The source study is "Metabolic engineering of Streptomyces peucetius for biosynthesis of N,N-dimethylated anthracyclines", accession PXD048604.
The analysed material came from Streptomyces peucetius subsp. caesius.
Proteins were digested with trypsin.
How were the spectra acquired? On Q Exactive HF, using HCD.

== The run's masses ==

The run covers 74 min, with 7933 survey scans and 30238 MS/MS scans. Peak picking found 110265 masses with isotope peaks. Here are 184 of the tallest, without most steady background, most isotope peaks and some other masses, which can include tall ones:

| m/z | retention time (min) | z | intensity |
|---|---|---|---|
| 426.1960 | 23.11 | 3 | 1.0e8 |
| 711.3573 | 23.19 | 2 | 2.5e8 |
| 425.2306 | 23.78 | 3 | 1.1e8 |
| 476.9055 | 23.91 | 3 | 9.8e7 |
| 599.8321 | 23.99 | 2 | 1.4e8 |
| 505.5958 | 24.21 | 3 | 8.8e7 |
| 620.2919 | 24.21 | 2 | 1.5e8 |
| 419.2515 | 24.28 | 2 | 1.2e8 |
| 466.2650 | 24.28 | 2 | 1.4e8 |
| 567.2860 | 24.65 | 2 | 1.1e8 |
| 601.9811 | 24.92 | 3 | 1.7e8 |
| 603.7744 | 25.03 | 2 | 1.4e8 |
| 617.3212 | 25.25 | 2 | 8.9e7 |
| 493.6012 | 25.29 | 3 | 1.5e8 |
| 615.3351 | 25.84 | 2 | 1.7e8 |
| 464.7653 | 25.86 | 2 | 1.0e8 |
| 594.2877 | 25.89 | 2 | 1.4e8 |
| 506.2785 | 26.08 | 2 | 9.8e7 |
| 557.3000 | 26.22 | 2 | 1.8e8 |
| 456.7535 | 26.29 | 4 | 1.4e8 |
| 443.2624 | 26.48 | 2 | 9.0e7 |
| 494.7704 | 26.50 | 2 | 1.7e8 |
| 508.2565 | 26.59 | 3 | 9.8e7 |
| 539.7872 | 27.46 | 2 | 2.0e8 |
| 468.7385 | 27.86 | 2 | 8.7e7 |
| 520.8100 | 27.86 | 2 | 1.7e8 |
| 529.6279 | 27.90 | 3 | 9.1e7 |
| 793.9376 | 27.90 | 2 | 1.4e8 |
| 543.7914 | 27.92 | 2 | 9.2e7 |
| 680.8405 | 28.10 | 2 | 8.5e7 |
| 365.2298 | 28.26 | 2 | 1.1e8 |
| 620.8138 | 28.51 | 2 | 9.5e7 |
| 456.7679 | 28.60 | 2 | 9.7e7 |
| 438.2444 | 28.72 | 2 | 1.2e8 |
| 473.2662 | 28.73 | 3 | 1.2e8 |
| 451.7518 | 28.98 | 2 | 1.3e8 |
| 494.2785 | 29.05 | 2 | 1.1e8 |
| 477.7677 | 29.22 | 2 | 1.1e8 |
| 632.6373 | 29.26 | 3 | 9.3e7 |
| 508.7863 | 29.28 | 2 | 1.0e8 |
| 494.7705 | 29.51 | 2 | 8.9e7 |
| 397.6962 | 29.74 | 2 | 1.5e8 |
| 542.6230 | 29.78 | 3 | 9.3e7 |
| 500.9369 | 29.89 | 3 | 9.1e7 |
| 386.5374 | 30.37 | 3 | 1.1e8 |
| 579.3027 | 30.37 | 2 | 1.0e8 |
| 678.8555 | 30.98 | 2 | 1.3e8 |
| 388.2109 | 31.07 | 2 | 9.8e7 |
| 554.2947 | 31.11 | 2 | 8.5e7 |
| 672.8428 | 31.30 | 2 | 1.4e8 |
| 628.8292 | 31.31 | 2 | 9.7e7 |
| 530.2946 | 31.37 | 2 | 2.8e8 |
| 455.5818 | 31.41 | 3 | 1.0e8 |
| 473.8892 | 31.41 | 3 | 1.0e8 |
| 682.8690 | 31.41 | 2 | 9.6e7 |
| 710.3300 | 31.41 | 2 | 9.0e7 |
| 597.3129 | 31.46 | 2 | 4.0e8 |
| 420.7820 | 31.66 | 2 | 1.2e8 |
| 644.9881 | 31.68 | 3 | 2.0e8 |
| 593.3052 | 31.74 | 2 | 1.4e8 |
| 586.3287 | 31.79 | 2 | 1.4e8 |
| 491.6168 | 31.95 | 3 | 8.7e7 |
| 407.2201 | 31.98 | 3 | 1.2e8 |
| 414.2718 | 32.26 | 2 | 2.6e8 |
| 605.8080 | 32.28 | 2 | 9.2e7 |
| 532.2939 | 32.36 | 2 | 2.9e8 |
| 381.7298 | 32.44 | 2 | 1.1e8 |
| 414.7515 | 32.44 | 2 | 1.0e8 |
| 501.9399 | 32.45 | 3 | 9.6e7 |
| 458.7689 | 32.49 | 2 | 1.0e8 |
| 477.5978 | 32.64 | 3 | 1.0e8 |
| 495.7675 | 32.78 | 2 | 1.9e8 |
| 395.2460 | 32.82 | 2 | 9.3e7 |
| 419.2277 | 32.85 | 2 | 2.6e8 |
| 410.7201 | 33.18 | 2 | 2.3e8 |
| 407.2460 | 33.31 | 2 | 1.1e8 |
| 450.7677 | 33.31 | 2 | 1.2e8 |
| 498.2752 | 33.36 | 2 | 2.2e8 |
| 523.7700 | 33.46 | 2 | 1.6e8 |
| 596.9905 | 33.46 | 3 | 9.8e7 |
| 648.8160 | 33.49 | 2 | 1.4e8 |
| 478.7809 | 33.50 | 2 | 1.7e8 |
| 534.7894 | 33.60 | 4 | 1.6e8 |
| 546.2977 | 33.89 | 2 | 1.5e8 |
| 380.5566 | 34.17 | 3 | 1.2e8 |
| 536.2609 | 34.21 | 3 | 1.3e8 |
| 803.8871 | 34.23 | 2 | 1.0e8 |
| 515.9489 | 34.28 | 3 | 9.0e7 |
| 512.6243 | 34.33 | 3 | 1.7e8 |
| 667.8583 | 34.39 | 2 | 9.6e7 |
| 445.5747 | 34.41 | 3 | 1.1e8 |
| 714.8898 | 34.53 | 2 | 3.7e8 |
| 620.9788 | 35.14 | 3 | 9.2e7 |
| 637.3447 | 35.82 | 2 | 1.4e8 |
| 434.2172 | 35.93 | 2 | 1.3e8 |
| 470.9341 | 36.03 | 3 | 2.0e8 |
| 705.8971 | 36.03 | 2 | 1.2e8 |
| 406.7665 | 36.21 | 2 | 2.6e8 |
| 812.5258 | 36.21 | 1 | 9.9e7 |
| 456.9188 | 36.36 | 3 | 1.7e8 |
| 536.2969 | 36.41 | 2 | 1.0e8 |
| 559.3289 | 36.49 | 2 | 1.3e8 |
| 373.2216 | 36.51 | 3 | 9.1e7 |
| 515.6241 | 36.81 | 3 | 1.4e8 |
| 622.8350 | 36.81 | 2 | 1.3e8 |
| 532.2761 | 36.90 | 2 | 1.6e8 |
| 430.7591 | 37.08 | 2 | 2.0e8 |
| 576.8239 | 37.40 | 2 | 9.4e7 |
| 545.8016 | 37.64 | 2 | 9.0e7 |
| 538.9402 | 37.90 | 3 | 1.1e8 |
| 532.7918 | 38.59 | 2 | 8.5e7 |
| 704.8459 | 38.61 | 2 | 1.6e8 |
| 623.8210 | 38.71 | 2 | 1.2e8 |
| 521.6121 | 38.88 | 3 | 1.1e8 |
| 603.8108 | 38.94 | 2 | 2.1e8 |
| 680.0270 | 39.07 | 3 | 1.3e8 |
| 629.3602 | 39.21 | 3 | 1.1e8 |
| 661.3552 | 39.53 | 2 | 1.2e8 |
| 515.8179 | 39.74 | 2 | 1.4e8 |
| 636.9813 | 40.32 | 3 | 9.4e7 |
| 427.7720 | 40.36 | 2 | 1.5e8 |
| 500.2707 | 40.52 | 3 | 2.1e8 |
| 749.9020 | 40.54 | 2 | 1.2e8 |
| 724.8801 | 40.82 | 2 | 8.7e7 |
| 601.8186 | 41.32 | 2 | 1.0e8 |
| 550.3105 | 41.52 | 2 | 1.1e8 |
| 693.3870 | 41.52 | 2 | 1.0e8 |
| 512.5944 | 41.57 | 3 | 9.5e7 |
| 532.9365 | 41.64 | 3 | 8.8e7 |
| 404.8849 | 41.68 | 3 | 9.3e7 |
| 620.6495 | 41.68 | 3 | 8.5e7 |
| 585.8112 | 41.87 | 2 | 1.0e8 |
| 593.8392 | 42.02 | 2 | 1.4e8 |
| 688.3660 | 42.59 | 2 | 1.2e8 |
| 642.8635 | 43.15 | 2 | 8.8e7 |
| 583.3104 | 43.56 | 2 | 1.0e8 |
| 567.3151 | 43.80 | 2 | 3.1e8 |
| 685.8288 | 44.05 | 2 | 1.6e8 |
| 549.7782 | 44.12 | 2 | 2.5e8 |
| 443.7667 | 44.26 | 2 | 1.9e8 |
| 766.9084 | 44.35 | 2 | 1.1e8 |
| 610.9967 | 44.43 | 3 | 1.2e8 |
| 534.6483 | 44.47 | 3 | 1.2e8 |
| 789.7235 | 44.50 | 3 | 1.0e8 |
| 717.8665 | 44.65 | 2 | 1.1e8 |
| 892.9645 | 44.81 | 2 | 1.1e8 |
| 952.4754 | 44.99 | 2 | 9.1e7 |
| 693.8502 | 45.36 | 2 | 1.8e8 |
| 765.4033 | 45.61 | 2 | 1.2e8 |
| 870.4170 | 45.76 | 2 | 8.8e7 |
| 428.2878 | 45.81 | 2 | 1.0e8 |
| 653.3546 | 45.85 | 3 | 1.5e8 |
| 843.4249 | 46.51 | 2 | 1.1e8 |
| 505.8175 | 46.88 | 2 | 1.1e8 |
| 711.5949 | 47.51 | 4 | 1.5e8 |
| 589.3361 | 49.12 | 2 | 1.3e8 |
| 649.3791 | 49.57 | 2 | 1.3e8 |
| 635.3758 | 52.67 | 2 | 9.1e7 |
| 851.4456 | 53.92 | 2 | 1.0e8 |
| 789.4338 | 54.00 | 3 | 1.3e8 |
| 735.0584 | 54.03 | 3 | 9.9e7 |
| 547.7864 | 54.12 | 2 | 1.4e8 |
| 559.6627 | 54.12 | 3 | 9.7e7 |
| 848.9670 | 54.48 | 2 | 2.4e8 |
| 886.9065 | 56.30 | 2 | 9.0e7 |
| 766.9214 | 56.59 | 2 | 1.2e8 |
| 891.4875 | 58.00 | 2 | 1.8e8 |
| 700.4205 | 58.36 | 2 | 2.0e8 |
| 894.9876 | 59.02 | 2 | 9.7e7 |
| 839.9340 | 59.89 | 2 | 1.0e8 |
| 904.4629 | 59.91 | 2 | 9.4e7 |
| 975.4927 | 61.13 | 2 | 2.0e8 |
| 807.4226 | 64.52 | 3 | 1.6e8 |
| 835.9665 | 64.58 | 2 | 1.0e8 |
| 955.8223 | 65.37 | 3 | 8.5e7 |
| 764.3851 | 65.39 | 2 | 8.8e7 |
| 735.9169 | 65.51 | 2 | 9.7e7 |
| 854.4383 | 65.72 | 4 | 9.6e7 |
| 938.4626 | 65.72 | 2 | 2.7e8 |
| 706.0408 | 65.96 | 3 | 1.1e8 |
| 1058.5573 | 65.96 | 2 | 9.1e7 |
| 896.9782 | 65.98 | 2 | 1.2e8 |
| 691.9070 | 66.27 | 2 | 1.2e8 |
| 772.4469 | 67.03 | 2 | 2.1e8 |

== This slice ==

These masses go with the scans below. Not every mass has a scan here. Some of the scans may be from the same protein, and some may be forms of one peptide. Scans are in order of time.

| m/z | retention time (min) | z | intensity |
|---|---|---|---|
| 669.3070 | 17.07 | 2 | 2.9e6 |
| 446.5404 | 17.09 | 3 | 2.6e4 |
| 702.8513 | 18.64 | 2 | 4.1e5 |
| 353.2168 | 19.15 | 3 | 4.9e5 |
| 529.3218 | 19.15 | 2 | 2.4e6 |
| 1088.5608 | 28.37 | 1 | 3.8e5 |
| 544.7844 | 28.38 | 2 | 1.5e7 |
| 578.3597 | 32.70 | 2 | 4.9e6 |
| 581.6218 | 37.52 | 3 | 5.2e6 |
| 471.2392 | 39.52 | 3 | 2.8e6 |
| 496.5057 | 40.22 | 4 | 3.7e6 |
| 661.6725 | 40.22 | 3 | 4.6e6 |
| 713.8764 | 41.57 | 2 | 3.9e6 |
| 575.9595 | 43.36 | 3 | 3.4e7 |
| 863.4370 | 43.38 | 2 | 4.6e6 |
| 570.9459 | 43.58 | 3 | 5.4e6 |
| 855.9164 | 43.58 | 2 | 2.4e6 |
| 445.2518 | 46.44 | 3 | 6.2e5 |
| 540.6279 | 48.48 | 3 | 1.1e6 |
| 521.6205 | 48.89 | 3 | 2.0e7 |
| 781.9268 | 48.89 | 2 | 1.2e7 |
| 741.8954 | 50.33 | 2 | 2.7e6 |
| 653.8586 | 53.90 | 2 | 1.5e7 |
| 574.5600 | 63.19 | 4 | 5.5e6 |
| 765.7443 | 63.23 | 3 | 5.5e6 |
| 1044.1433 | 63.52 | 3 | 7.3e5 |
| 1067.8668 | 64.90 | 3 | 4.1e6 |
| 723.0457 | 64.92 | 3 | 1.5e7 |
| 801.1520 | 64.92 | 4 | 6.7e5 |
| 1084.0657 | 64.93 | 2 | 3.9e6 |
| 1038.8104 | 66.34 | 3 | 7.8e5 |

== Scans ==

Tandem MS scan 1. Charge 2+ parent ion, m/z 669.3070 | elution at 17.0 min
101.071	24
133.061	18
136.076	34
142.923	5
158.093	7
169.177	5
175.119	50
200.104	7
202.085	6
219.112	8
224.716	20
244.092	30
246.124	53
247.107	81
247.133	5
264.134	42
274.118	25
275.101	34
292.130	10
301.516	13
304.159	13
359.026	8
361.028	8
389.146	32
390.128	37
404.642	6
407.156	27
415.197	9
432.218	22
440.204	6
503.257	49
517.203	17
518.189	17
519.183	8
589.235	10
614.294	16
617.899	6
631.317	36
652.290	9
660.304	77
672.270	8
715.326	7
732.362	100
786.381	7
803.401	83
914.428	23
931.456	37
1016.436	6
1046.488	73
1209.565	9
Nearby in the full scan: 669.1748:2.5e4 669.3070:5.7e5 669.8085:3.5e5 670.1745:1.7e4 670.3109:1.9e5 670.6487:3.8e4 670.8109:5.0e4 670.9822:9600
Peak labels: a1 (101.071) | imm Y (136.076) | y1-NH3 (158.093) | y1 (175.119) | QA internal (200.104) | DQ internal (244.092) | a2 (264.134) | b2-H2O (274.118) | b2-NH3 (275.101) | b2 (292.130) | y2 (304.159) | b3-H2O (389.146) | b3-NH3 (390.128) | b3 (407.156) | y3-NH3 (415.197) | y3 (432.218) | y4 (503.257) | b4-H2O (517.203) | b4-NH3 (518.189) | b5-NH3 (589.235) | y5-NH3 (614.294) | y5 (631.317) | parent-H2O²⁺ (660.304) | y6-NH3 (715.326) | y6 (732.362) | y7-NH3 (786.381) | y7 (803.401) | y8-NH3 (914.428) | y8 (931.456) | b9-H2O (1016.436) | y9 (1046.488) | y10 (1209.565)
Peptide matches:
- QYDQATQAQER (prob. 0.99)

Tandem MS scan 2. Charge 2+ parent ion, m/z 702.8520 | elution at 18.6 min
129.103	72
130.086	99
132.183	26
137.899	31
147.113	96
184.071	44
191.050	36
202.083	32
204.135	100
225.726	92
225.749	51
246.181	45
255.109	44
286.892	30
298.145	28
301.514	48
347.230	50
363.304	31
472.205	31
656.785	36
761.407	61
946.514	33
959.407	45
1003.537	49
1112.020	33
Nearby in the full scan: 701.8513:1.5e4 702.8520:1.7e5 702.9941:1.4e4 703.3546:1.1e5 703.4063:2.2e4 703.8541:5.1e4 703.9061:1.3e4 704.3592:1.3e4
Peak labels: y1-H2O (129.103) | y1-NH3 (130.086) | y1 (147.113) | b3-H2O (184.071) | b3 (202.083) | y2 (246.181) | b4-H2O (255.109) | y3 (347.230) | y7 (761.407) | y8 (946.514) | b10 (959.407) | y9 (1003.537)
Peptide matches:
- GGSAEGK[Carbamidomethyl]DAEVTVK (prob. 0.70)
- something unlisted (prob. 0.30)

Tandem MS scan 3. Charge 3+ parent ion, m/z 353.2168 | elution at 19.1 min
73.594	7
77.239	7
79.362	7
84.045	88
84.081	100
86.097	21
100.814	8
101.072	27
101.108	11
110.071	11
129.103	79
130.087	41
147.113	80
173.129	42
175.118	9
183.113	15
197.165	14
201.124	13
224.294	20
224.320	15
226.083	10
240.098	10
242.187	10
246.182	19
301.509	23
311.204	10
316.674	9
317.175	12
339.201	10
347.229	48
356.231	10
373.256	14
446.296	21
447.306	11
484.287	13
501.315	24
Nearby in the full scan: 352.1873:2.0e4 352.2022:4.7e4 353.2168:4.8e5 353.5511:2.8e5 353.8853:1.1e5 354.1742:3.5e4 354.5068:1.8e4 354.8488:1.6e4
Peak labels: imm Q-NH3 (84.045) | imm K-NH3 (84.081) | imm L/I (86.097) | imm Q (101.072) | a1 (101.108) | y1-H2O (129.103) | y1-NH3 (130.087) | y1 (147.113) | b2 (242.187) | y2 (246.182) | b3-NH3 (339.201) | y3 (347.229) | b3 (356.231) | y4 (446.296) | b4 (484.287)
Peptide matches:
- KINQQVTVK (prob. 0.99)

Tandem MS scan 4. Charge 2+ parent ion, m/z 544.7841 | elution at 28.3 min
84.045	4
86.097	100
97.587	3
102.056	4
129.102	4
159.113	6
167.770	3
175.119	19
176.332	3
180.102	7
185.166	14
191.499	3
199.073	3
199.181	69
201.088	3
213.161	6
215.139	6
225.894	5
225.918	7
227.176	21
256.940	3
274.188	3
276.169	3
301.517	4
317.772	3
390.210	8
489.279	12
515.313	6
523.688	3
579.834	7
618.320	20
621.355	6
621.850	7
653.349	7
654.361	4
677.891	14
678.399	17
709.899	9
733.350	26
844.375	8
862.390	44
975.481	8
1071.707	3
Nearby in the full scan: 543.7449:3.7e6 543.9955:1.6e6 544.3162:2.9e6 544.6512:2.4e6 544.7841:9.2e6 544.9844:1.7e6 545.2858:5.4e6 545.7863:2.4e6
Peak labels: imm E-H2O (84.045) | imm L/I (86.097) | imm E (102.056) | y1 (175.119) | a2 (199.181) | b2 (227.176) | y2 (276.169) | y3 (390.210) | y4 (489.279) | y5 (618.320) | y6 (733.350) | y7-H2O (844.375) | y7 (862.390) | y8 (975.481)
Peptide matches:
- LLEDEVNTR (prob. 0.99)

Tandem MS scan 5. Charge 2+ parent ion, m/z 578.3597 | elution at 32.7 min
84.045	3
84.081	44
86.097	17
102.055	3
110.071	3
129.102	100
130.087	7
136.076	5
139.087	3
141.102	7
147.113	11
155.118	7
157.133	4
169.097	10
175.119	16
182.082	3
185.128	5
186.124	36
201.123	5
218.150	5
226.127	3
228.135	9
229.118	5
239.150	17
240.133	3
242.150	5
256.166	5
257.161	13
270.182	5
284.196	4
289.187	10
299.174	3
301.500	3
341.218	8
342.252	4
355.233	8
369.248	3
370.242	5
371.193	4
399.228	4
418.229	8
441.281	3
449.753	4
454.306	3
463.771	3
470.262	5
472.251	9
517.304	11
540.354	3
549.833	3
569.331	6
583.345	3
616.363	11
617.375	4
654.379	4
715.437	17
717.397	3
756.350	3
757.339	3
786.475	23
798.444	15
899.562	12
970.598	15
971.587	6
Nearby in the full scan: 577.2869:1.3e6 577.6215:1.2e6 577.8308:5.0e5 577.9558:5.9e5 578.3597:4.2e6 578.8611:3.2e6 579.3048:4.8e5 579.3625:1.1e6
Peak labels: imm E-H2O (84.045) | imm K-NH3 (84.081) | imm L/I (86.097) | imm E (102.055) | y1-H2O (129.102) | y1-NH3 (130.087) | y1 (147.113) | AL-CO internal (157.133) | b2-NH3 (169.097) | AL internal (185.128) | b2 (186.124) | y2-NH3 (201.123) | y2 (218.150) | VE internal (229.118) | b3-H2O (239.150) | b3-NH3 (240.133) | ALA internal (256.166) | b3 (257.161) | AVV internal (270.182) | LAV internal (284.196) | y3 (289.187) | a4 (342.252) | ALAV internal (355.233) | AVVV internal (369.248) | b4 (370.242) | VEAA internal (371.193) | VVEA internal (399.228) | y4 (418.229) | b5 (441.281) | y5 (517.304) | b6 (540.354) | y6 (616.363) | y7 (715.437) | y8 (786.475) | y9 (899.562) | y10 (970.598)
Peptide matches:
- GKALAVVVEAAK (prob. 0.99)

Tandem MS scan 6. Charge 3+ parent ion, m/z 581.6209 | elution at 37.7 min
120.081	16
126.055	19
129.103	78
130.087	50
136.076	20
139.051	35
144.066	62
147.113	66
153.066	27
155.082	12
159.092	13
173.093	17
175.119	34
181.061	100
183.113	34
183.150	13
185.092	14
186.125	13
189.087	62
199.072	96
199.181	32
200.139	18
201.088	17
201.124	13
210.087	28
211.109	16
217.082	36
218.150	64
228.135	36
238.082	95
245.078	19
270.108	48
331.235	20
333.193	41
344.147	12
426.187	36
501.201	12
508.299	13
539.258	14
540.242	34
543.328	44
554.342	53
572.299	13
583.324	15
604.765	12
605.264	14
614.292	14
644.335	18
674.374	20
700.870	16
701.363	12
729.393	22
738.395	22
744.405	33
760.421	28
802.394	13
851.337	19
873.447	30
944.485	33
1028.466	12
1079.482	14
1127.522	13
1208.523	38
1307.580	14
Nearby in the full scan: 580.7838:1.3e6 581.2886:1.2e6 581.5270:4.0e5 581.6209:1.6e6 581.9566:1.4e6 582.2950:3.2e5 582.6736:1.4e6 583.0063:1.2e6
Peak labels: y2-NH3²⁺ (153.066) | y1 (175.119) | a2 (200.139) | b2-NH3 (211.109) | b2 (228.135) | y4-CH4SO (508.299) | y4 (572.299) | y6 (802.394)
Peptide matches:
- LNVN[Deamidated]QEELTEHLM[Oxidation]R (prob. 0.30)
- LNVNQ[Deamidated]EELTEHLM[Oxidation]R (prob. 0.05)
- something unlisted (prob. 0.65)

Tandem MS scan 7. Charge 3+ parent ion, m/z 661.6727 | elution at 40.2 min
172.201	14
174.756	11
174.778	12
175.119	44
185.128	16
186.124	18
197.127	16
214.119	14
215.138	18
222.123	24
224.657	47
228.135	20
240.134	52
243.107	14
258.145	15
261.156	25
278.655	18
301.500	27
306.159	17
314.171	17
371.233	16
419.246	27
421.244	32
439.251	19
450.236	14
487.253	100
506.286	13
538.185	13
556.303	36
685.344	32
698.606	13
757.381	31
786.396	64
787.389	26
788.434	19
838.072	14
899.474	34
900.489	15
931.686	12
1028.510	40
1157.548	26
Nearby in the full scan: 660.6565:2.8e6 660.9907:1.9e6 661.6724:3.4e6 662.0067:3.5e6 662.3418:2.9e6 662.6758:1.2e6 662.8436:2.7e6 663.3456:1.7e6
Peak labels: y1 (175.119) | NV-CO internal (186.124) | LT-H2O internal (197.127) | NV internal (214.119) | LT internal (215.138) | LN internal (228.135) | b2-H2O (240.134) | NQ internal (243.107) | b2 (258.145) | y4²⁺ (278.655) | y2 (306.159) | b3 (371.233) | y3 (419.246) | y7²⁺ (450.236) | y4 (556.303) | y5 (685.344) | y6 (786.396) | y7 (899.474) | y8 (1028.510) | y9 (1157.548)
Peptide matches:
- EKLNVNQEELTEHLMR (prob. 0.99)

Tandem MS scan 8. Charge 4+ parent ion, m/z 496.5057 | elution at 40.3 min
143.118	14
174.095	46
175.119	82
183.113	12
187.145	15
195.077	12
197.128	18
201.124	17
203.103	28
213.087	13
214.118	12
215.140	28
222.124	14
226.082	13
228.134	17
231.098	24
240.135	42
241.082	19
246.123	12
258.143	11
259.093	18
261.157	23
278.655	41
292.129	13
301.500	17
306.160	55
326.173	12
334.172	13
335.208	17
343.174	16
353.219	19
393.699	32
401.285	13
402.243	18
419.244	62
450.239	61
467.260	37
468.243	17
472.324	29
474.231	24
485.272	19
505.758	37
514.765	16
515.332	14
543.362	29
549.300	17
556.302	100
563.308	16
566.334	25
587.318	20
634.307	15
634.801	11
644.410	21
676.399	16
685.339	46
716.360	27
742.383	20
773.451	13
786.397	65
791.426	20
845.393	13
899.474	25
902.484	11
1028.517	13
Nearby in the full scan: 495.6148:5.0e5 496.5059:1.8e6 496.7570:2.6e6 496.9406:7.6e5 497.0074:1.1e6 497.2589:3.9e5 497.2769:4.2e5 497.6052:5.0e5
The same neutral mass as scan 7, in a different charge state and at about the same time. Shared peaks include scan 7's y3, y4, y4²⁺, y5, y6, y7, y7²⁺ and y8.
Peak labels: y1 (175.119) | LT-CO internal (187.145) | LT-H2O internal (197.128) | TE-CO internal (203.103) | TE-H2O internal (213.087) | NV internal (214.118) | LT internal (215.140) | LN internal (228.134) | TE internal (231.098) | b2-H2O (240.135) | EE-H2O internal (241.082) | b2 (258.143) | EE internal (259.093) | y4²⁺ (278.655) | y2 (306.160) | y5-H2O²⁺ (334.172) | y5²⁺ (343.174) | b3-H2O (353.219) | y6²⁺ (393.699) | y3 (419.244) | y7²⁺ (450.239) | b4-H2O (467.260) | b4-NH3 (468.243) | b4 (485.272) | y8-H2O²⁺ (505.758) | y8²⁺ (514.765) | y4 (556.302) | b5-H2O (566.334) | y10-H2O²⁺ (634.307) | y10-NH3²⁺ (634.801) | y5 (685.339) | y6 (786.397) | y7 (899.474) | y8 (1028.517)
Peptide matches:
- EKLNVNQEELTEHLMR (prob. 0.99)

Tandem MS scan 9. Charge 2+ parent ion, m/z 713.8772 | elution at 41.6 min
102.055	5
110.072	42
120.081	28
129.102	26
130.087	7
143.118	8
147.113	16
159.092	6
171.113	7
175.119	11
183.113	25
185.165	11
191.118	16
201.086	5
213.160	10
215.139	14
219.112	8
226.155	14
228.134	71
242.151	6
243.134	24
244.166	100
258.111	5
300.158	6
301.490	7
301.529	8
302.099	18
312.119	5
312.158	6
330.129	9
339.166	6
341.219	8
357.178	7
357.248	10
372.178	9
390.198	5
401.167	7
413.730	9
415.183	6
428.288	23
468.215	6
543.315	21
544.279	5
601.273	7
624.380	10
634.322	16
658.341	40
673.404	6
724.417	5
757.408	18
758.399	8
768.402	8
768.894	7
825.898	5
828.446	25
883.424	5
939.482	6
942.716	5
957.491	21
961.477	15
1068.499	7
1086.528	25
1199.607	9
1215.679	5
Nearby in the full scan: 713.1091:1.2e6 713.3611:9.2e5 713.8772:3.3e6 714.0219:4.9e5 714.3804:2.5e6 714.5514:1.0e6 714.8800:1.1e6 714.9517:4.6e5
Peak labels: imm E (102.055) | y1-H2O (129.102) | y1-NH3 (130.087) | AV-CO internal (143.118) | y1 (147.113) | AV internal (171.113) | VL-CO internal (185.165) | EA internal (201.086) | VL internal (213.160) | LE-CO internal (215.139) | y2-H2O (226.155) | b3 (228.134) | LE internal (243.134) | y2 (244.166) | EAV internal (300.158) | N[Deamidated]DA internal (302.099) | EEA-H2O internal (312.119) | EEA internal (330.129) | b4 (341.219) | y3 (357.248) | LEE internal (372.178) | AVN[Deamidated]D internal (401.167) | EAVN[Deamidated] internal (415.183) | y4 (428.288) | y5 (543.315) | y6 (658.341) | y7 (757.408) | y8 (828.446) | y9-H2O (939.482) | y9 (957.491) | y10 (1086.528) | y11 (1199.607)
Peptide matches:
- GAVLEEAVN[Deamidated]DALPK (prob. 0.99)

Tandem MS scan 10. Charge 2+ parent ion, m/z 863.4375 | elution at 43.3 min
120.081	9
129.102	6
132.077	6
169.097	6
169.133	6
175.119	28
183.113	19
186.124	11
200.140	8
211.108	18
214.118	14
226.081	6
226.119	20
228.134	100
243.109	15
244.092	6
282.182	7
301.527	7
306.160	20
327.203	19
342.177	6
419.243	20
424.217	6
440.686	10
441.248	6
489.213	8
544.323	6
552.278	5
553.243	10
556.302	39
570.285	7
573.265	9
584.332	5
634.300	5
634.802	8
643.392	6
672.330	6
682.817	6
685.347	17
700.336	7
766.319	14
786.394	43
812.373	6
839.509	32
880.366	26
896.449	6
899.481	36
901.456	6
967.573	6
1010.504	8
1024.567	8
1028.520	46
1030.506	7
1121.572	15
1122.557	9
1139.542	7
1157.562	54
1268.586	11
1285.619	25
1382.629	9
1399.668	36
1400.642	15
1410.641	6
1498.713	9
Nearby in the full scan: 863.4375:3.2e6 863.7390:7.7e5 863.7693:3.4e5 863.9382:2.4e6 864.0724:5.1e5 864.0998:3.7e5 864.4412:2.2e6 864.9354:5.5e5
Against scan 8, this peptide measures about 257.13 Da lighter. The peaks in common include scan 8's y1, y2, y3, y4, y5, y6, y7 and y8. Moved by the same mass: that scan's b4 to 228.134 (b2 here).
Peak labels: y1 (175.119) | NV-CO internal (186.124) | a2 (200.140) | b2-NH3 (211.108) | NV internal (214.118) | b2 (228.134) | NQ internal (243.109) | y2 (306.160) | b3 (327.203) | VNQ internal (342.177) | y3 (419.243) | b4-NH3 (424.217) | b4 (441.248) | b5-NH3 (552.278) | y4 (556.302) | y9-H2O²⁺ (570.285) | y10-NH3²⁺ (634.802) | y5 (685.347) | y11²⁺ (700.336) | y6 (786.394) | y7 (899.481) | y8-H2O (1010.504) | y8 (1028.520) | y9 (1157.562) | y10-NH3 (1268.586) | y10 (1285.619) | y11-NH3 (1382.629) | y11 (1399.668)
Peptide matches:
- LNVNQEELTEHLMR (prob. 0.99)

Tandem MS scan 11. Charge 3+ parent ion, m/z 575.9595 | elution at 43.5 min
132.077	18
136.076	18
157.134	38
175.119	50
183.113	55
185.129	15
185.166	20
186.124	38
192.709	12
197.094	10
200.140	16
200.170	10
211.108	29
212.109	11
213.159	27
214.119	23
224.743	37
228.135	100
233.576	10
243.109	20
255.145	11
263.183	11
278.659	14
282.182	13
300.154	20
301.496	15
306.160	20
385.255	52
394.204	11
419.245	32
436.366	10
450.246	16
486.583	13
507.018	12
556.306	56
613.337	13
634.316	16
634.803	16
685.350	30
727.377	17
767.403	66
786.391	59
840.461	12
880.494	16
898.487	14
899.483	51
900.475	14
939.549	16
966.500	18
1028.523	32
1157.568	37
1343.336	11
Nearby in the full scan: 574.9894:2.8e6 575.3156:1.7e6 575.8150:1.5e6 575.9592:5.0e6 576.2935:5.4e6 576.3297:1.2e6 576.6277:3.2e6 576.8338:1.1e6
The same neutral mass as scan 10, at another charge and at about the same time. Shared peaks include scan 10's y2, y3, y4, y5, y6, y7, y8 and y9.
Peak labels: y1 (175.119) | NV-CO internal (186.124) | a2 (200.140) | b2-NH3 (211.108) | b2-NH3 M+1 (212.109) | NV internal (214.119) | b2 (228.135) | NQ internal (243.109) | y4²⁺ (278.659) | y2 (306.160) | y3 (419.245) | y7²⁺ (450.246) | y4 (556.306) | y10-H2O²⁺ (634.316) | y10-NH3²⁺ (634.803) | y5 (685.350) | y6 (786.391) | y7 (899.483) | y8 (1028.523) | y9 (1157.568)
Peptide matches:
- LNVNQEELTEHLMR (prob. 0.99)

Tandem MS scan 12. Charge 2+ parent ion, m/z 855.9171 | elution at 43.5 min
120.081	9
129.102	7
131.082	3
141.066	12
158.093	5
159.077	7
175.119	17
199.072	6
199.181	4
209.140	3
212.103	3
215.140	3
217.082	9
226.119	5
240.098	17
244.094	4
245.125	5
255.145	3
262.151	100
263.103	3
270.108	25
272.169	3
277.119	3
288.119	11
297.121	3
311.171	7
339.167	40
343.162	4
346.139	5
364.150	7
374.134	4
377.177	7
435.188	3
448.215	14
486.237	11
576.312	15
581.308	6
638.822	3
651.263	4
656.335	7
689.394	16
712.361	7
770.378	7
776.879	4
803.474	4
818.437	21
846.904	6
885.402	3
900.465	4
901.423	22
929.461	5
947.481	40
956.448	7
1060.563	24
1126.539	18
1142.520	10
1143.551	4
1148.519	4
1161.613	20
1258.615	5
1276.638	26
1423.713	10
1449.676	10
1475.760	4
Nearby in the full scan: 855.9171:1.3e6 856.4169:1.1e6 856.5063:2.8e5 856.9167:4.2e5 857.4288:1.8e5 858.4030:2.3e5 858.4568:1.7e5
Peak labels: imm F (120.081) | a2 (131.082) | b2-H2O (141.066) | y1-NH3 (158.093) | b2 (159.077) | y1 (175.119) | SE-H2O internal (199.072) | TL internal (215.140) | SE internal (217.082) | y2-NH3 (245.125) | y2 (262.151) | FD internal (263.103) | b3-H2O (270.108) | EF internal (277.119) | b3 (288.119) | SEF-H2O internal (346.139) | SEF internal (364.150) | y3 (377.177) | b4 (435.188) | y4 (448.215) | y5 (576.312) | y10²⁺ (581.308) | y11²⁺ (638.822) | b6 (651.263) | y6 (689.394) | y12²⁺ (712.361) | y13²⁺ (776.879) | y7 (818.437) | parent-H2O²⁺ (846.904) | y8-H2O (929.461) | y8 (947.481) | y9 (1060.563) | y10 (1161.613) | y11 (1276.638) | y12 (1423.713) | b13 (1449.676)
Peptide matches:
- ASEFDTLEELKADSR (prob. 0.99)

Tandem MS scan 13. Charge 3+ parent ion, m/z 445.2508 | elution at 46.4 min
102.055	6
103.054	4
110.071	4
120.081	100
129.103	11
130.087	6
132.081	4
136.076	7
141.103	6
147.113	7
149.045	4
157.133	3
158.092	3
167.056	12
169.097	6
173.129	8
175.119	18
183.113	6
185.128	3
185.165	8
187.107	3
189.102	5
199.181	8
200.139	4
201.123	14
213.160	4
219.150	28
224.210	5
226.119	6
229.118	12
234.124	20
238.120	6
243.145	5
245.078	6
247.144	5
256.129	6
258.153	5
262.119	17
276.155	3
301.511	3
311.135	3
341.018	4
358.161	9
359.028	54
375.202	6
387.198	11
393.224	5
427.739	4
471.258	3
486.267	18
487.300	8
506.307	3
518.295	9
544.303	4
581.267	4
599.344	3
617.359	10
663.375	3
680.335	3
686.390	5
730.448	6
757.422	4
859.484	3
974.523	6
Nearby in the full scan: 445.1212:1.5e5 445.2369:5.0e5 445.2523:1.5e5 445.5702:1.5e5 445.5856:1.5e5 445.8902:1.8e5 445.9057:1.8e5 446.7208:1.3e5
Peak labels: imm E (102.055) | imm F (120.081) | y1-H2O (129.103) | y1-NH3 (130.087) | y1 (147.113) | a2 (219.150) | b2 (247.144) | y2 (276.155) | LDE internal (358.161) | VNKE internal (471.258) | y4 (518.295) | y9²⁺ (544.303) | y5-H2O (599.344) | y5 (617.359) | y6 (730.448) | y7 (859.484) | y8 (974.523)
Peptide matches:
- FVLDELVNKEK (prob. 0.99)

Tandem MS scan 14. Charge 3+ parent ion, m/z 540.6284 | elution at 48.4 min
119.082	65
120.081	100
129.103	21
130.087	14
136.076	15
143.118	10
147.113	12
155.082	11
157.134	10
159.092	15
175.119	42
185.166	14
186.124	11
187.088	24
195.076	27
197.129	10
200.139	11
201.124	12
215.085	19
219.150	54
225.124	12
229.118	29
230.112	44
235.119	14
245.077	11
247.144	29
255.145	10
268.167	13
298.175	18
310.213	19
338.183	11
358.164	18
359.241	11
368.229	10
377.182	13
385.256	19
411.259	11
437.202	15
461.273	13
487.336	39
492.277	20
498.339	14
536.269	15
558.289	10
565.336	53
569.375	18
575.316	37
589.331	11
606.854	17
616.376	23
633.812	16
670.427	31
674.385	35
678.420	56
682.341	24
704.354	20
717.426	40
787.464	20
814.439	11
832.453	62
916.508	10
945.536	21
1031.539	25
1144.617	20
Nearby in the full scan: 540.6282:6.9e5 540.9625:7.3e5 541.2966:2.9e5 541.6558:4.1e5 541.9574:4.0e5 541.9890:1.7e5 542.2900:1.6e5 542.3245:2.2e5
Peak labels: imm F (120.081) | y1-H2O (129.103) | y1-NH3 (130.087) | y1 (147.113) | b2 (230.112) | b3 (377.182) | y3 (461.273) | y4-NH3 (558.289) | y4 (575.316) | b5 (589.331) | y5 (674.385) | b6 (704.354) | y6 (787.464) | y7 (916.508) | y8 (1031.539) | y9 (1144.617)
Peptide matches:
- TQFVLDELVNK[Carbamidomethyl]EK (prob. 0.65)
- TQFVLDELVNKE[Carbamidomethyl]K (prob. 0.10)
- something unlisted (prob. 0.25)
The fragments leave the site open.

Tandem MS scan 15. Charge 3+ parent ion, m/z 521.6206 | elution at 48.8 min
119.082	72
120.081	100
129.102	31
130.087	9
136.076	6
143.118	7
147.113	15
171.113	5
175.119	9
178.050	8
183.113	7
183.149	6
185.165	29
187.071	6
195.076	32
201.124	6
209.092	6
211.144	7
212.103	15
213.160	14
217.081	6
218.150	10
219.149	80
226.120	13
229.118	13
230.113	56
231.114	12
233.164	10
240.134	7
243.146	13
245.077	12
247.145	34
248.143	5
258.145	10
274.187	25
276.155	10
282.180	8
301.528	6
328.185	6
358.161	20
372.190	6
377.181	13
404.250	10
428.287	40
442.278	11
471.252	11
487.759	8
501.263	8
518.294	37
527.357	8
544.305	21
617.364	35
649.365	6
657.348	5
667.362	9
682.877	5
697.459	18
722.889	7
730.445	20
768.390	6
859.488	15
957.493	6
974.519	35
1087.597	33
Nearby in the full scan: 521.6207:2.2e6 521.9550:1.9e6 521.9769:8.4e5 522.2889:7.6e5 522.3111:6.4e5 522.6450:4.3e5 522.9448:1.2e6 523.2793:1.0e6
Against scan 13, the neutral mass is about 229.11 Da heavier. Recurring here: scan 13's y1, y2, y4, y5, y6, y7, y8 and y9²⁺.
Peak labels: imm F (120.081) | y1-H2O (129.102) | y1-NH3 (130.087) | y1 (147.113) | VL-CO internal (185.165) | LD-CO internal (201.124) | b2-H2O (212.103) | VL internal (213.160) | DE-CO internal (217.081) | FV-CO internal (219.149) | LD internal (229.118) | b2 (230.113) | NK internal (243.146) | DE internal (245.077) | FV internal (247.145) | y2-H2O (258.145) | y2 (276.155) | VLD internal (328.185) | LDE internal (358.161) | NKE internal (372.190) | b3 (377.181) | y3 (404.250) | y8²⁺ (487.759) | y4-NH3 (501.263) | y4 (518.294) | y9²⁺ (544.305) | y5 (617.364) | y12-NH3²⁺ (722.889) | y6 (730.445) | y7 (859.488) | y8-NH3 (957.493) | y8 (974.519) | y9 (1087.597)
Peptide matches:
- TQFVLDELVNKEK (prob. 0.99)

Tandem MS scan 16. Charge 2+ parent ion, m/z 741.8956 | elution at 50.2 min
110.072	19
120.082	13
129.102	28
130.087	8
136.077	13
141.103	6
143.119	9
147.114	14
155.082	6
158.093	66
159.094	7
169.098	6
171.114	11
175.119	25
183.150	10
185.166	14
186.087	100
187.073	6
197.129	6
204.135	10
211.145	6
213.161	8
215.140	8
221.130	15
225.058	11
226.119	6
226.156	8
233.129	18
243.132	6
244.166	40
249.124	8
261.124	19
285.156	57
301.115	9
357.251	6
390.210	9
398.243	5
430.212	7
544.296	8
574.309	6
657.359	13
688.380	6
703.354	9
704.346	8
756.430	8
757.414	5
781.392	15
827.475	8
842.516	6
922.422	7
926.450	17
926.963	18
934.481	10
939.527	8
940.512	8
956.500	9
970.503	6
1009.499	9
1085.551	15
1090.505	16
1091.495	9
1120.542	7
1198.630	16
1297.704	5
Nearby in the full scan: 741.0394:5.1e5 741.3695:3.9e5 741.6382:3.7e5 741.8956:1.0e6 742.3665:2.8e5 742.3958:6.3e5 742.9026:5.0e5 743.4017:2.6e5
Relative to scan 9, this peptide measures about 56.04 Da heavier. The peaks in common include that scan's y1, y2 and y3.
Peak labels: y1-H2O (129.102) | y1-NH3 (130.087) | AV-CO internal (143.119) | y1 (147.114) | a2 (158.093) | AV internal (171.114) | LP-CO internal (183.150) | VL-CO internal (185.166) | b2 (186.087) | DA internal (187.073) | LP internal (211.145) | VL internal (213.161) | LE-CO internal (215.140) | y2-H2O (226.156) | LE internal (243.132) | y2 (244.166) | b3 (285.156) | NDA internal (301.115) | y3 (357.251) | b4 (398.243) | y6 (657.359) | y7 (756.430) | y8 (827.475) | y9 (956.500) | y10 (1085.551) | y11 (1198.630) | y12 (1297.704)
Peptide matches:
- [Carbamidomethyl]-GAVLEEAVNDALPK (prob. 0.70)
- something unlisted (prob. 0.30)

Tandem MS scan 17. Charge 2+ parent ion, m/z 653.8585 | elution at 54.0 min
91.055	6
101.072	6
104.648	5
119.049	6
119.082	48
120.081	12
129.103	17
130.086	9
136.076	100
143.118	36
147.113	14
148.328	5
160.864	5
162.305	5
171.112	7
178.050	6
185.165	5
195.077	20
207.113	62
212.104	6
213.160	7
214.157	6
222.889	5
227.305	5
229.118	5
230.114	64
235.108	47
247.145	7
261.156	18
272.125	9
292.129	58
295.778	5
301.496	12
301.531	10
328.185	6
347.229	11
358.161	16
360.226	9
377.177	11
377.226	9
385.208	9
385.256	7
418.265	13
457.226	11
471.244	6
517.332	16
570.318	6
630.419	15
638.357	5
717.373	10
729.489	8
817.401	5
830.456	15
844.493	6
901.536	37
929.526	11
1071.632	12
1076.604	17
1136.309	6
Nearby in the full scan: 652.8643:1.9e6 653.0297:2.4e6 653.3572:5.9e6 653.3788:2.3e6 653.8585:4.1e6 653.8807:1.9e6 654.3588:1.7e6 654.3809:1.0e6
Peak labels: imm Q (101.072) | imm F (120.081) | y1-H2O (129.103) | y1-NH3 (130.086) | y1 (147.113) | b2-H2O (212.104) | b2 (230.114) | y2 (261.156) | VLD internal (328.185) | LDE internal (358.161) | y3 (360.226) | b3 (377.177) | LDEL internal (471.244) | y6 (717.373) | y7 (830.456) | y8 (929.526) | y9 (1076.604)
Peptide matches:
- TQFVLDELVNK via the M+1 peak (prob. 0.99)

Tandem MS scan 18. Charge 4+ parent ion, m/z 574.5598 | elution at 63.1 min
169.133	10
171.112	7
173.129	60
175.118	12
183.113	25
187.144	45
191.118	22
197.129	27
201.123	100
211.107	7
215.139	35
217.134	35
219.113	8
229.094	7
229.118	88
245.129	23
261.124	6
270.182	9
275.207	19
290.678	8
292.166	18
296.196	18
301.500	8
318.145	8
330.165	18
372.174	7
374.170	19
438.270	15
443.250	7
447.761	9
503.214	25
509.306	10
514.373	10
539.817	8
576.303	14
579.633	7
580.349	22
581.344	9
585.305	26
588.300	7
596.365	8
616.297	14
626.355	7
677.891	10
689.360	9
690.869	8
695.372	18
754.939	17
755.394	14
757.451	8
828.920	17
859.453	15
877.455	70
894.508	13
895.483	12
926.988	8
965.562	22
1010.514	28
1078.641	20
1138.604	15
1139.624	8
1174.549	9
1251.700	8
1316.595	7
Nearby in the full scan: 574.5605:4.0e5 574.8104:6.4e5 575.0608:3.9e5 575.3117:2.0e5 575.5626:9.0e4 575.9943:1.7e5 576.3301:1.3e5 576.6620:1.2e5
Peak labels: a2 (187.144) | b2-H2O (197.129) | b2 (215.139) | y2 (275.207) | y5²⁺ (290.678) | b3-H2O (296.196) | TVE internal (330.165) | EEL internal (372.174) | PFE internal (374.170) | y3 (438.270) | b4 (443.250) | PFEE internal (503.214) | y4 (509.306) | y5 (580.349) | y15³⁺ (585.305) | PFEEL internal (616.297) | y11²⁺ (626.355) | y12²⁺ (690.869) | y6 (695.372) | y13²⁺ (755.394) | y14²⁺ (828.920) | y15²⁺ (877.455) | y8 (895.483) | y16²⁺ (926.988) | y9 (1010.514) | y10 (1138.604) | y11 (1251.700)
Peptide matches:
- LTVEVPFEELKDSLDAAYKK (prob. 0.99)

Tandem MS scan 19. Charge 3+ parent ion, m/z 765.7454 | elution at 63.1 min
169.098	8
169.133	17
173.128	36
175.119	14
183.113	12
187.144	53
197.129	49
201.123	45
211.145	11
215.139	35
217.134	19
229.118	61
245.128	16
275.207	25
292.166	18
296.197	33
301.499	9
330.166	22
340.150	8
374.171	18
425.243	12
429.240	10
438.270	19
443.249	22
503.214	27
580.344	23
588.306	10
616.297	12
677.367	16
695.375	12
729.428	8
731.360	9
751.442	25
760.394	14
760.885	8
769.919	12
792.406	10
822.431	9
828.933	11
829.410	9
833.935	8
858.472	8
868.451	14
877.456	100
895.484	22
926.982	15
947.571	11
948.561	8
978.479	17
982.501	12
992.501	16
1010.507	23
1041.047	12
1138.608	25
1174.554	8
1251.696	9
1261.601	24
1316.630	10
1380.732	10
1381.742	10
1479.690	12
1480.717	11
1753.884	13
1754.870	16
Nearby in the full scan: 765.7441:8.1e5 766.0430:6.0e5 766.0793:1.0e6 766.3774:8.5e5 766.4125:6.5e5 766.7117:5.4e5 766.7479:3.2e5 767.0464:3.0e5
Same neutral mass as scan 18, at another charge and at about the same time. The peaks in common include that scan's y6, y8, y9, y10, y11, y14²⁺, y15²⁺ and y16²⁺.
Peak labels: TV-CO internal (173.128) | TV-H2O internal (183.113) | a2 (187.144) | b2-H2O (197.129) | TV internal (201.123) | b2 (215.139) | PF-CO internal (217.134) | VE internal (229.118) | PF internal (245.128) | y2 (275.207) | YK internal (292.166) | b3-H2O (296.197) | TVE internal (330.166) | PFE internal (374.171) | b4-H2O (425.243) | y3 (438.270) | b4 (443.249) | PFEE internal (503.214) | y5 (580.344) | PFEEL internal (616.297) | y6-H2O (677.367) | y6 (695.375) | b14-NH3²⁺ (792.406) | y14²⁺ (828.933) | y15-H2O²⁺ (868.451) | y15²⁺ (877.456) | y8 (895.484) | y16²⁺ (926.982) | y17-H2O²⁺ (982.501) | y9-H2O (992.501) | y9 (1010.507) | y18²⁺ (1041.047) | y10 (1138.608) | y11 (1251.696) | y12 (1380.732) | y12 M+1 (1381.742) | y15 (1753.884)
Peptide matches:
- LTVEVPFEELKDSLDAAYKK (prob. 0.99)

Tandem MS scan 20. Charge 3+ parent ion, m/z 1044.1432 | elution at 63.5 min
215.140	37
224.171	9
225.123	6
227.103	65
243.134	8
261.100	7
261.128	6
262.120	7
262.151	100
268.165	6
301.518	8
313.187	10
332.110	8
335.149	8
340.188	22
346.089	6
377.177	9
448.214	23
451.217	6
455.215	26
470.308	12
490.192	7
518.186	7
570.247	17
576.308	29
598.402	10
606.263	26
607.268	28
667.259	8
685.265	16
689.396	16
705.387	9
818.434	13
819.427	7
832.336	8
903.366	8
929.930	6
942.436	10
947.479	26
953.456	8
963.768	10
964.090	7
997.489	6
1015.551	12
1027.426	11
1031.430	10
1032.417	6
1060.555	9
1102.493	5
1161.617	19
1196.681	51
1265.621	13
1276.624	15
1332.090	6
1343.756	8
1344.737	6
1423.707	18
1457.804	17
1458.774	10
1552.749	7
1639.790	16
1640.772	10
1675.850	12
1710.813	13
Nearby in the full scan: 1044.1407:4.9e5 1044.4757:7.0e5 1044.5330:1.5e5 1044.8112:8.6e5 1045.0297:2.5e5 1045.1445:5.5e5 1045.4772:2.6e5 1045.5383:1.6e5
Against scan 12, the neutral mass is about 1419.59 Da heavier. Recurring here: scan 12's y5, y6, y7, y8, y9, y10, y11 and y12.
Peak labels: a2 (215.140) | b2-H2O (225.123) | PE internal (227.103) | b2 (243.134) | y2 (262.151) | b3 (340.188) | DDD internal (346.089) | y3 (377.177) | y4 (448.214) | b4-H2O (451.217) | PELD internal (455.215) | y5 (576.308) | PELDDD internal (685.265) | y6 (689.396) | y7 (818.434) | y8 (947.479) | y9 (1060.555) | y10 (1161.617) | y11 (1276.624) | y12 (1423.707) | y13 (1552.749) | y14 (1639.790) | y15 (1710.813)
Peptide matches:
- ELPELDDDFAQM[Oxidation]ASEFDTLEELKADSR (prob. 0.99)

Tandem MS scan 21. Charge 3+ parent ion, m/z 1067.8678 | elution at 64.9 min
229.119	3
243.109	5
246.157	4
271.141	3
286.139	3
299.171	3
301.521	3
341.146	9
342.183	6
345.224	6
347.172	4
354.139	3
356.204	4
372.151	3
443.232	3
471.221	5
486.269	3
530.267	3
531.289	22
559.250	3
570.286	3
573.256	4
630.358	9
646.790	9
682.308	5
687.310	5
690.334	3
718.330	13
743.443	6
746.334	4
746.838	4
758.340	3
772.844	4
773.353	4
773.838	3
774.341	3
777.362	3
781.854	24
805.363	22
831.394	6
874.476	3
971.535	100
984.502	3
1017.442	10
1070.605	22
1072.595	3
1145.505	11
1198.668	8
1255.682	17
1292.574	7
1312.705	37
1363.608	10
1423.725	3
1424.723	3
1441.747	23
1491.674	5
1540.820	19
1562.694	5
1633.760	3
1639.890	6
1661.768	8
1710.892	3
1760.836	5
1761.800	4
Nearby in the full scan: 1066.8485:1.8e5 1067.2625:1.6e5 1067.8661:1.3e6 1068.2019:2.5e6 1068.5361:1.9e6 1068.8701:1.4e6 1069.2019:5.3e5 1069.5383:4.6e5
Peak labels: VE internal (229.119) | GGQ internal (243.109) | y2 (246.157) | AQA internal (271.141) | VEG internal (286.139) | QAV internal (299.171) | PDQ internal (341.146) | PML internal (342.183) | y3 (345.224) | QFA internal (347.172) | b3 (356.204) | EGGQ internal (372.151) | b4 (443.232) | y9²⁺ (486.269) | b5 (530.267) | y5 (531.289) | PDQFA internal (559.250) | b11²⁺ (573.256) | y6 (630.358) | b12²⁺ (646.790) | b13²⁺ (682.308) | PDQFAQ internal (687.310) | a7 (690.334) | b7 (718.330) | y7 (743.443) | b14²⁺ (746.334) | b14²⁺ M+1 (746.838) | b15-H2O²⁺ (772.844) | b15-NH3²⁺ (773.353) | a8 (777.362) | b15²⁺ (781.854) | b8 (805.363) | b16²⁺ (831.394) | y8 (874.476) | y9 (971.535) | b10 (1017.442) | y10 (1070.605) | b11 (1145.505) | y11 (1198.668) | y12 (1255.682) | b12 (1292.574) | y13 (1312.705) | b13 (1363.608) | y14-H2O (1423.725) | y14-NH3 (1424.723) | y14 (1441.747) | b14 (1491.674) | y15 (1540.820) | b15 (1562.694) | y16 (1639.890) | b16 (1661.768) | b17 (1760.836)
Peptide matches:
- RAQSSGMSPDQFAQAVVEGGQVPMLVGEVAR (prob. 0.99)

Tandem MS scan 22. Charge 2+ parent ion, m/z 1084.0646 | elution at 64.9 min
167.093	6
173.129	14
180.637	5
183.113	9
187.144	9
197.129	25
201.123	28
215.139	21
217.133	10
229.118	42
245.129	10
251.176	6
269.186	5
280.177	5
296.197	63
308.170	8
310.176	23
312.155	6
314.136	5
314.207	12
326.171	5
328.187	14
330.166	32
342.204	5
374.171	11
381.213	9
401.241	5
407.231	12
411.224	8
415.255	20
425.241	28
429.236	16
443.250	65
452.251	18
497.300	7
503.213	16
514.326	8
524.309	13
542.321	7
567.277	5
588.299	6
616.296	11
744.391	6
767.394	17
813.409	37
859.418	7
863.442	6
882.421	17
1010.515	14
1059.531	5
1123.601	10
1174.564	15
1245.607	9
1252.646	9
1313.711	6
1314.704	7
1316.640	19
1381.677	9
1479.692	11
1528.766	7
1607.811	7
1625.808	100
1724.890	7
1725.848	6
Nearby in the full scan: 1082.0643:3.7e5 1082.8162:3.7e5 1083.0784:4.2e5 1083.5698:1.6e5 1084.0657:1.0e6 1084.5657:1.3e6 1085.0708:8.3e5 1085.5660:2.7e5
Relative to scan 18, the neutral mass is about 128.10 Da lighter. The peaks in common include scan 18's b2 and b4. Moved by the same mass: that scan's y3 to 310.176 (y2 here), y4 to 381.213 (y3 here), y5 to 452.251 (y4 here), y6 to 567.277 (y5 here), y8 to 767.394 (y7 here).
Peak labels: TV-CO internal (173.129) | TV-H2O internal (183.113) | a2 (187.144) | b2-H2O (197.129) | TV internal (201.123) | b2 (215.139) | PF-CO internal (217.133) | VE internal (229.118) | PF internal (245.129) | b3-H2O (296.197) | y2 (310.176) | TVE-H2O internal (312.155) | b3 (314.207) | EVP internal (326.171) | VEV internal (328.187) | TVE internal (330.166) | PFE internal (374.171) | y3 (381.213) | a4 (415.255) | b4-H2O (425.241) | TVEV internal (429.236) | b4 (443.250) | y4 (452.251) | PFEE internal (503.213) | a5 (514.326) | b5-H2O (524.309) | b5 (542.321) | y5 (567.277) | PFEEL internal (616.296) | b13²⁺ (744.391) | y7 (767.394) | y14²⁺ (813.409) | y8 (882.421) | y9 (1010.515) | y10 (1123.601) | y11 (1252.646) | y12 (1381.677) | y13 (1528.766) | y14-H2O (1607.811) | y14 (1625.808) | y15 (1724.890)
Peptide matches:
- LTVEVPFEELKDSLDAAYK (prob. 0.99)

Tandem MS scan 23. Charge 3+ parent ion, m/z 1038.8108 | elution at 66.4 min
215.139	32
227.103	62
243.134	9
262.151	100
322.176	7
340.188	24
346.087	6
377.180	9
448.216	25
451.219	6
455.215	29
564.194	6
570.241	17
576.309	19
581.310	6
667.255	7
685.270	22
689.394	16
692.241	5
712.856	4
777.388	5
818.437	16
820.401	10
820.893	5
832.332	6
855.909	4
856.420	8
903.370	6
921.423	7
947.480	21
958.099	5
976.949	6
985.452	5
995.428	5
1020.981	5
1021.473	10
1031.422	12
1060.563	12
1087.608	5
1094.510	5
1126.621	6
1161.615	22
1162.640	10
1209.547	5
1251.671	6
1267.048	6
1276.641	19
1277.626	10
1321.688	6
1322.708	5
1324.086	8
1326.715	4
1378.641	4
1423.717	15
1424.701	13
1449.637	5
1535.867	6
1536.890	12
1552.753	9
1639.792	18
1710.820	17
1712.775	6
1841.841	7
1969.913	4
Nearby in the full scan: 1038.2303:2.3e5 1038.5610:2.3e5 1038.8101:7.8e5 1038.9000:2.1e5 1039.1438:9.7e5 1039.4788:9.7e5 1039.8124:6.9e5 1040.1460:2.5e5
Relative to scan 20, this peptide measures about 16.00 Da lighter. Shared peaks include scan 20's y8, y9, y10, y11, y12, y13, y14 and y15.
Peak labels: a2 (215.139) | PE internal (227.103) | b2 (243.134) | y2 (262.151) | b3-H2O (322.176) | b3 (340.188) | DDD internal (346.087) | y3 (377.180) | y4 (448.216) | b4-H2O (451.219) | PELD internal (455.215) | PELDD internal (570.241) | y5 (576.309) | y10²⁺ (581.310) | PELDDD internal (685.270) | y6 (689.394) | y7 (818.437) | y14²⁺ (820.401) | y15²⁺ (855.909) | y16²⁺ (921.423) | y8 (947.480) | y25³⁺ (958.099) | y17-NH3²⁺ (976.949) | y17²⁺ (985.452) | y18²⁺ (1020.981) | y9 (1060.563) | y19²⁺ (1094.510) | y10 (1161.615) | y21²⁺ (1209.547) | y22²⁺ (1267.048) | y11 (1276.641) | y12 (1423.717) | y13 (1552.753) | y14 (1639.792) | y15 (1710.820) | y16 (1841.841) | y17 (1969.913)
Peptide matches:
- ELPELDDDFAQMASEFDTLEELKADSR (prob. 0.99)

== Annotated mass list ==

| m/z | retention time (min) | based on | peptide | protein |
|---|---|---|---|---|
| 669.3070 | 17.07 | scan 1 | QYDQATQAQER | tig |
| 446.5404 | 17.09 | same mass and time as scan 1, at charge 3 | QYDQATQAQER | tig |
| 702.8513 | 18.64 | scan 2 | GGSAEGK[Carbamidomethyl]DAEVTVK (uncertain) | tig, if the peptide is right |
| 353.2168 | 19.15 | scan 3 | KINQQVTVK | tig |
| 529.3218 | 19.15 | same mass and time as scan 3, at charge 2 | KINQQVTVK | tig |
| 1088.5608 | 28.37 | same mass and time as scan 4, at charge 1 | LLEDEVNTR | tig |
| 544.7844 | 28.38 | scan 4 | LLEDEVNTR | tig |
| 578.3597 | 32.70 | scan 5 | GKALAVVVEAAK | tig |
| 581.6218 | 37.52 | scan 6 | LNVN[Deamidated]QEELTEHLM[Oxidation]R (only a guess) | tig, if the peptide is right |
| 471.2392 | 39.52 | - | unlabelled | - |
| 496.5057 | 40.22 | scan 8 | EKLNVNQEELTEHLMR | tig |
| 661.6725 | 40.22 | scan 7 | EKLNVNQEELTEHLMR | tig |
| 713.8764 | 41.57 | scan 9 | GAVLEEAVN[Deamidated]DALPK | tig |
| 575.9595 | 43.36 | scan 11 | LNVNQEELTEHLMR | tig |
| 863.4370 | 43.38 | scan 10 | LNVNQEELTEHLMR | tig |
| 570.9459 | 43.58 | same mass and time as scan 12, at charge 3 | ASEFDTLEELKADSR | tig |
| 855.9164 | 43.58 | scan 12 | ASEFDTLEELKADSR | tig |
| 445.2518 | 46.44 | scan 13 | FVLDELVNKEK | tig |
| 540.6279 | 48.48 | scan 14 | TQFVLDELVNK[Carbamidomethyl]EK (uncertain) | tig, if the peptide is right |
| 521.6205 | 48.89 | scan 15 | TQFVLDELVNKEK | tig |
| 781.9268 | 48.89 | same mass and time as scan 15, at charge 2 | TQFVLDELVNKEK | tig |
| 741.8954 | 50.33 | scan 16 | [Carbamidomethyl]-GAVLEEAVNDALPK (uncertain) | tig, if the peptide is right |
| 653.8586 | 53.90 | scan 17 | TQFVLDELVNK via the M+1 peak | tig |
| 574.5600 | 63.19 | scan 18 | LTVEVPFEELKDSLDAAYKK | tig |
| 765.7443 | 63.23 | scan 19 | LTVEVPFEELKDSLDAAYKK | tig |
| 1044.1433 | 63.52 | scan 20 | ELPELDDDFAQM[Oxidation]ASEFDTLEELKADSR | tig |
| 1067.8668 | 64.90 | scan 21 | RAQSSGMSPDQFAQAVVEGGQVPMLVGEVAR | tig |
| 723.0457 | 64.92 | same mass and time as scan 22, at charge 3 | LTVEVPFEELKDSLDAAYK | tig |
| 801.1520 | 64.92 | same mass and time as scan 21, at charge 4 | RAQSSGMSPDQFAQAVVEGGQVPMLVGEVAR | tig |
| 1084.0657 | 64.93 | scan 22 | LTVEVPFEELKDSLDAAYK | tig |
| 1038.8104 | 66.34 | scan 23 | ELPELDDDFAQMASEFDTLEELKADSR | tig |

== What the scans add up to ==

- Scans 1, 3, 4, 5, 7, 8, 9, 10, 11, 12, 13, 15, 17, 18, 19, 20, 21, 22 and 23: 15 peptides of Trigger factor (tig, A0ABY6I559). These scans cover residues 15-42, 61-74, 241-267, 275-285, 302-310 and 354-423 of its 462 residues. Scans 2, 6, 14 and 16 may belong here too.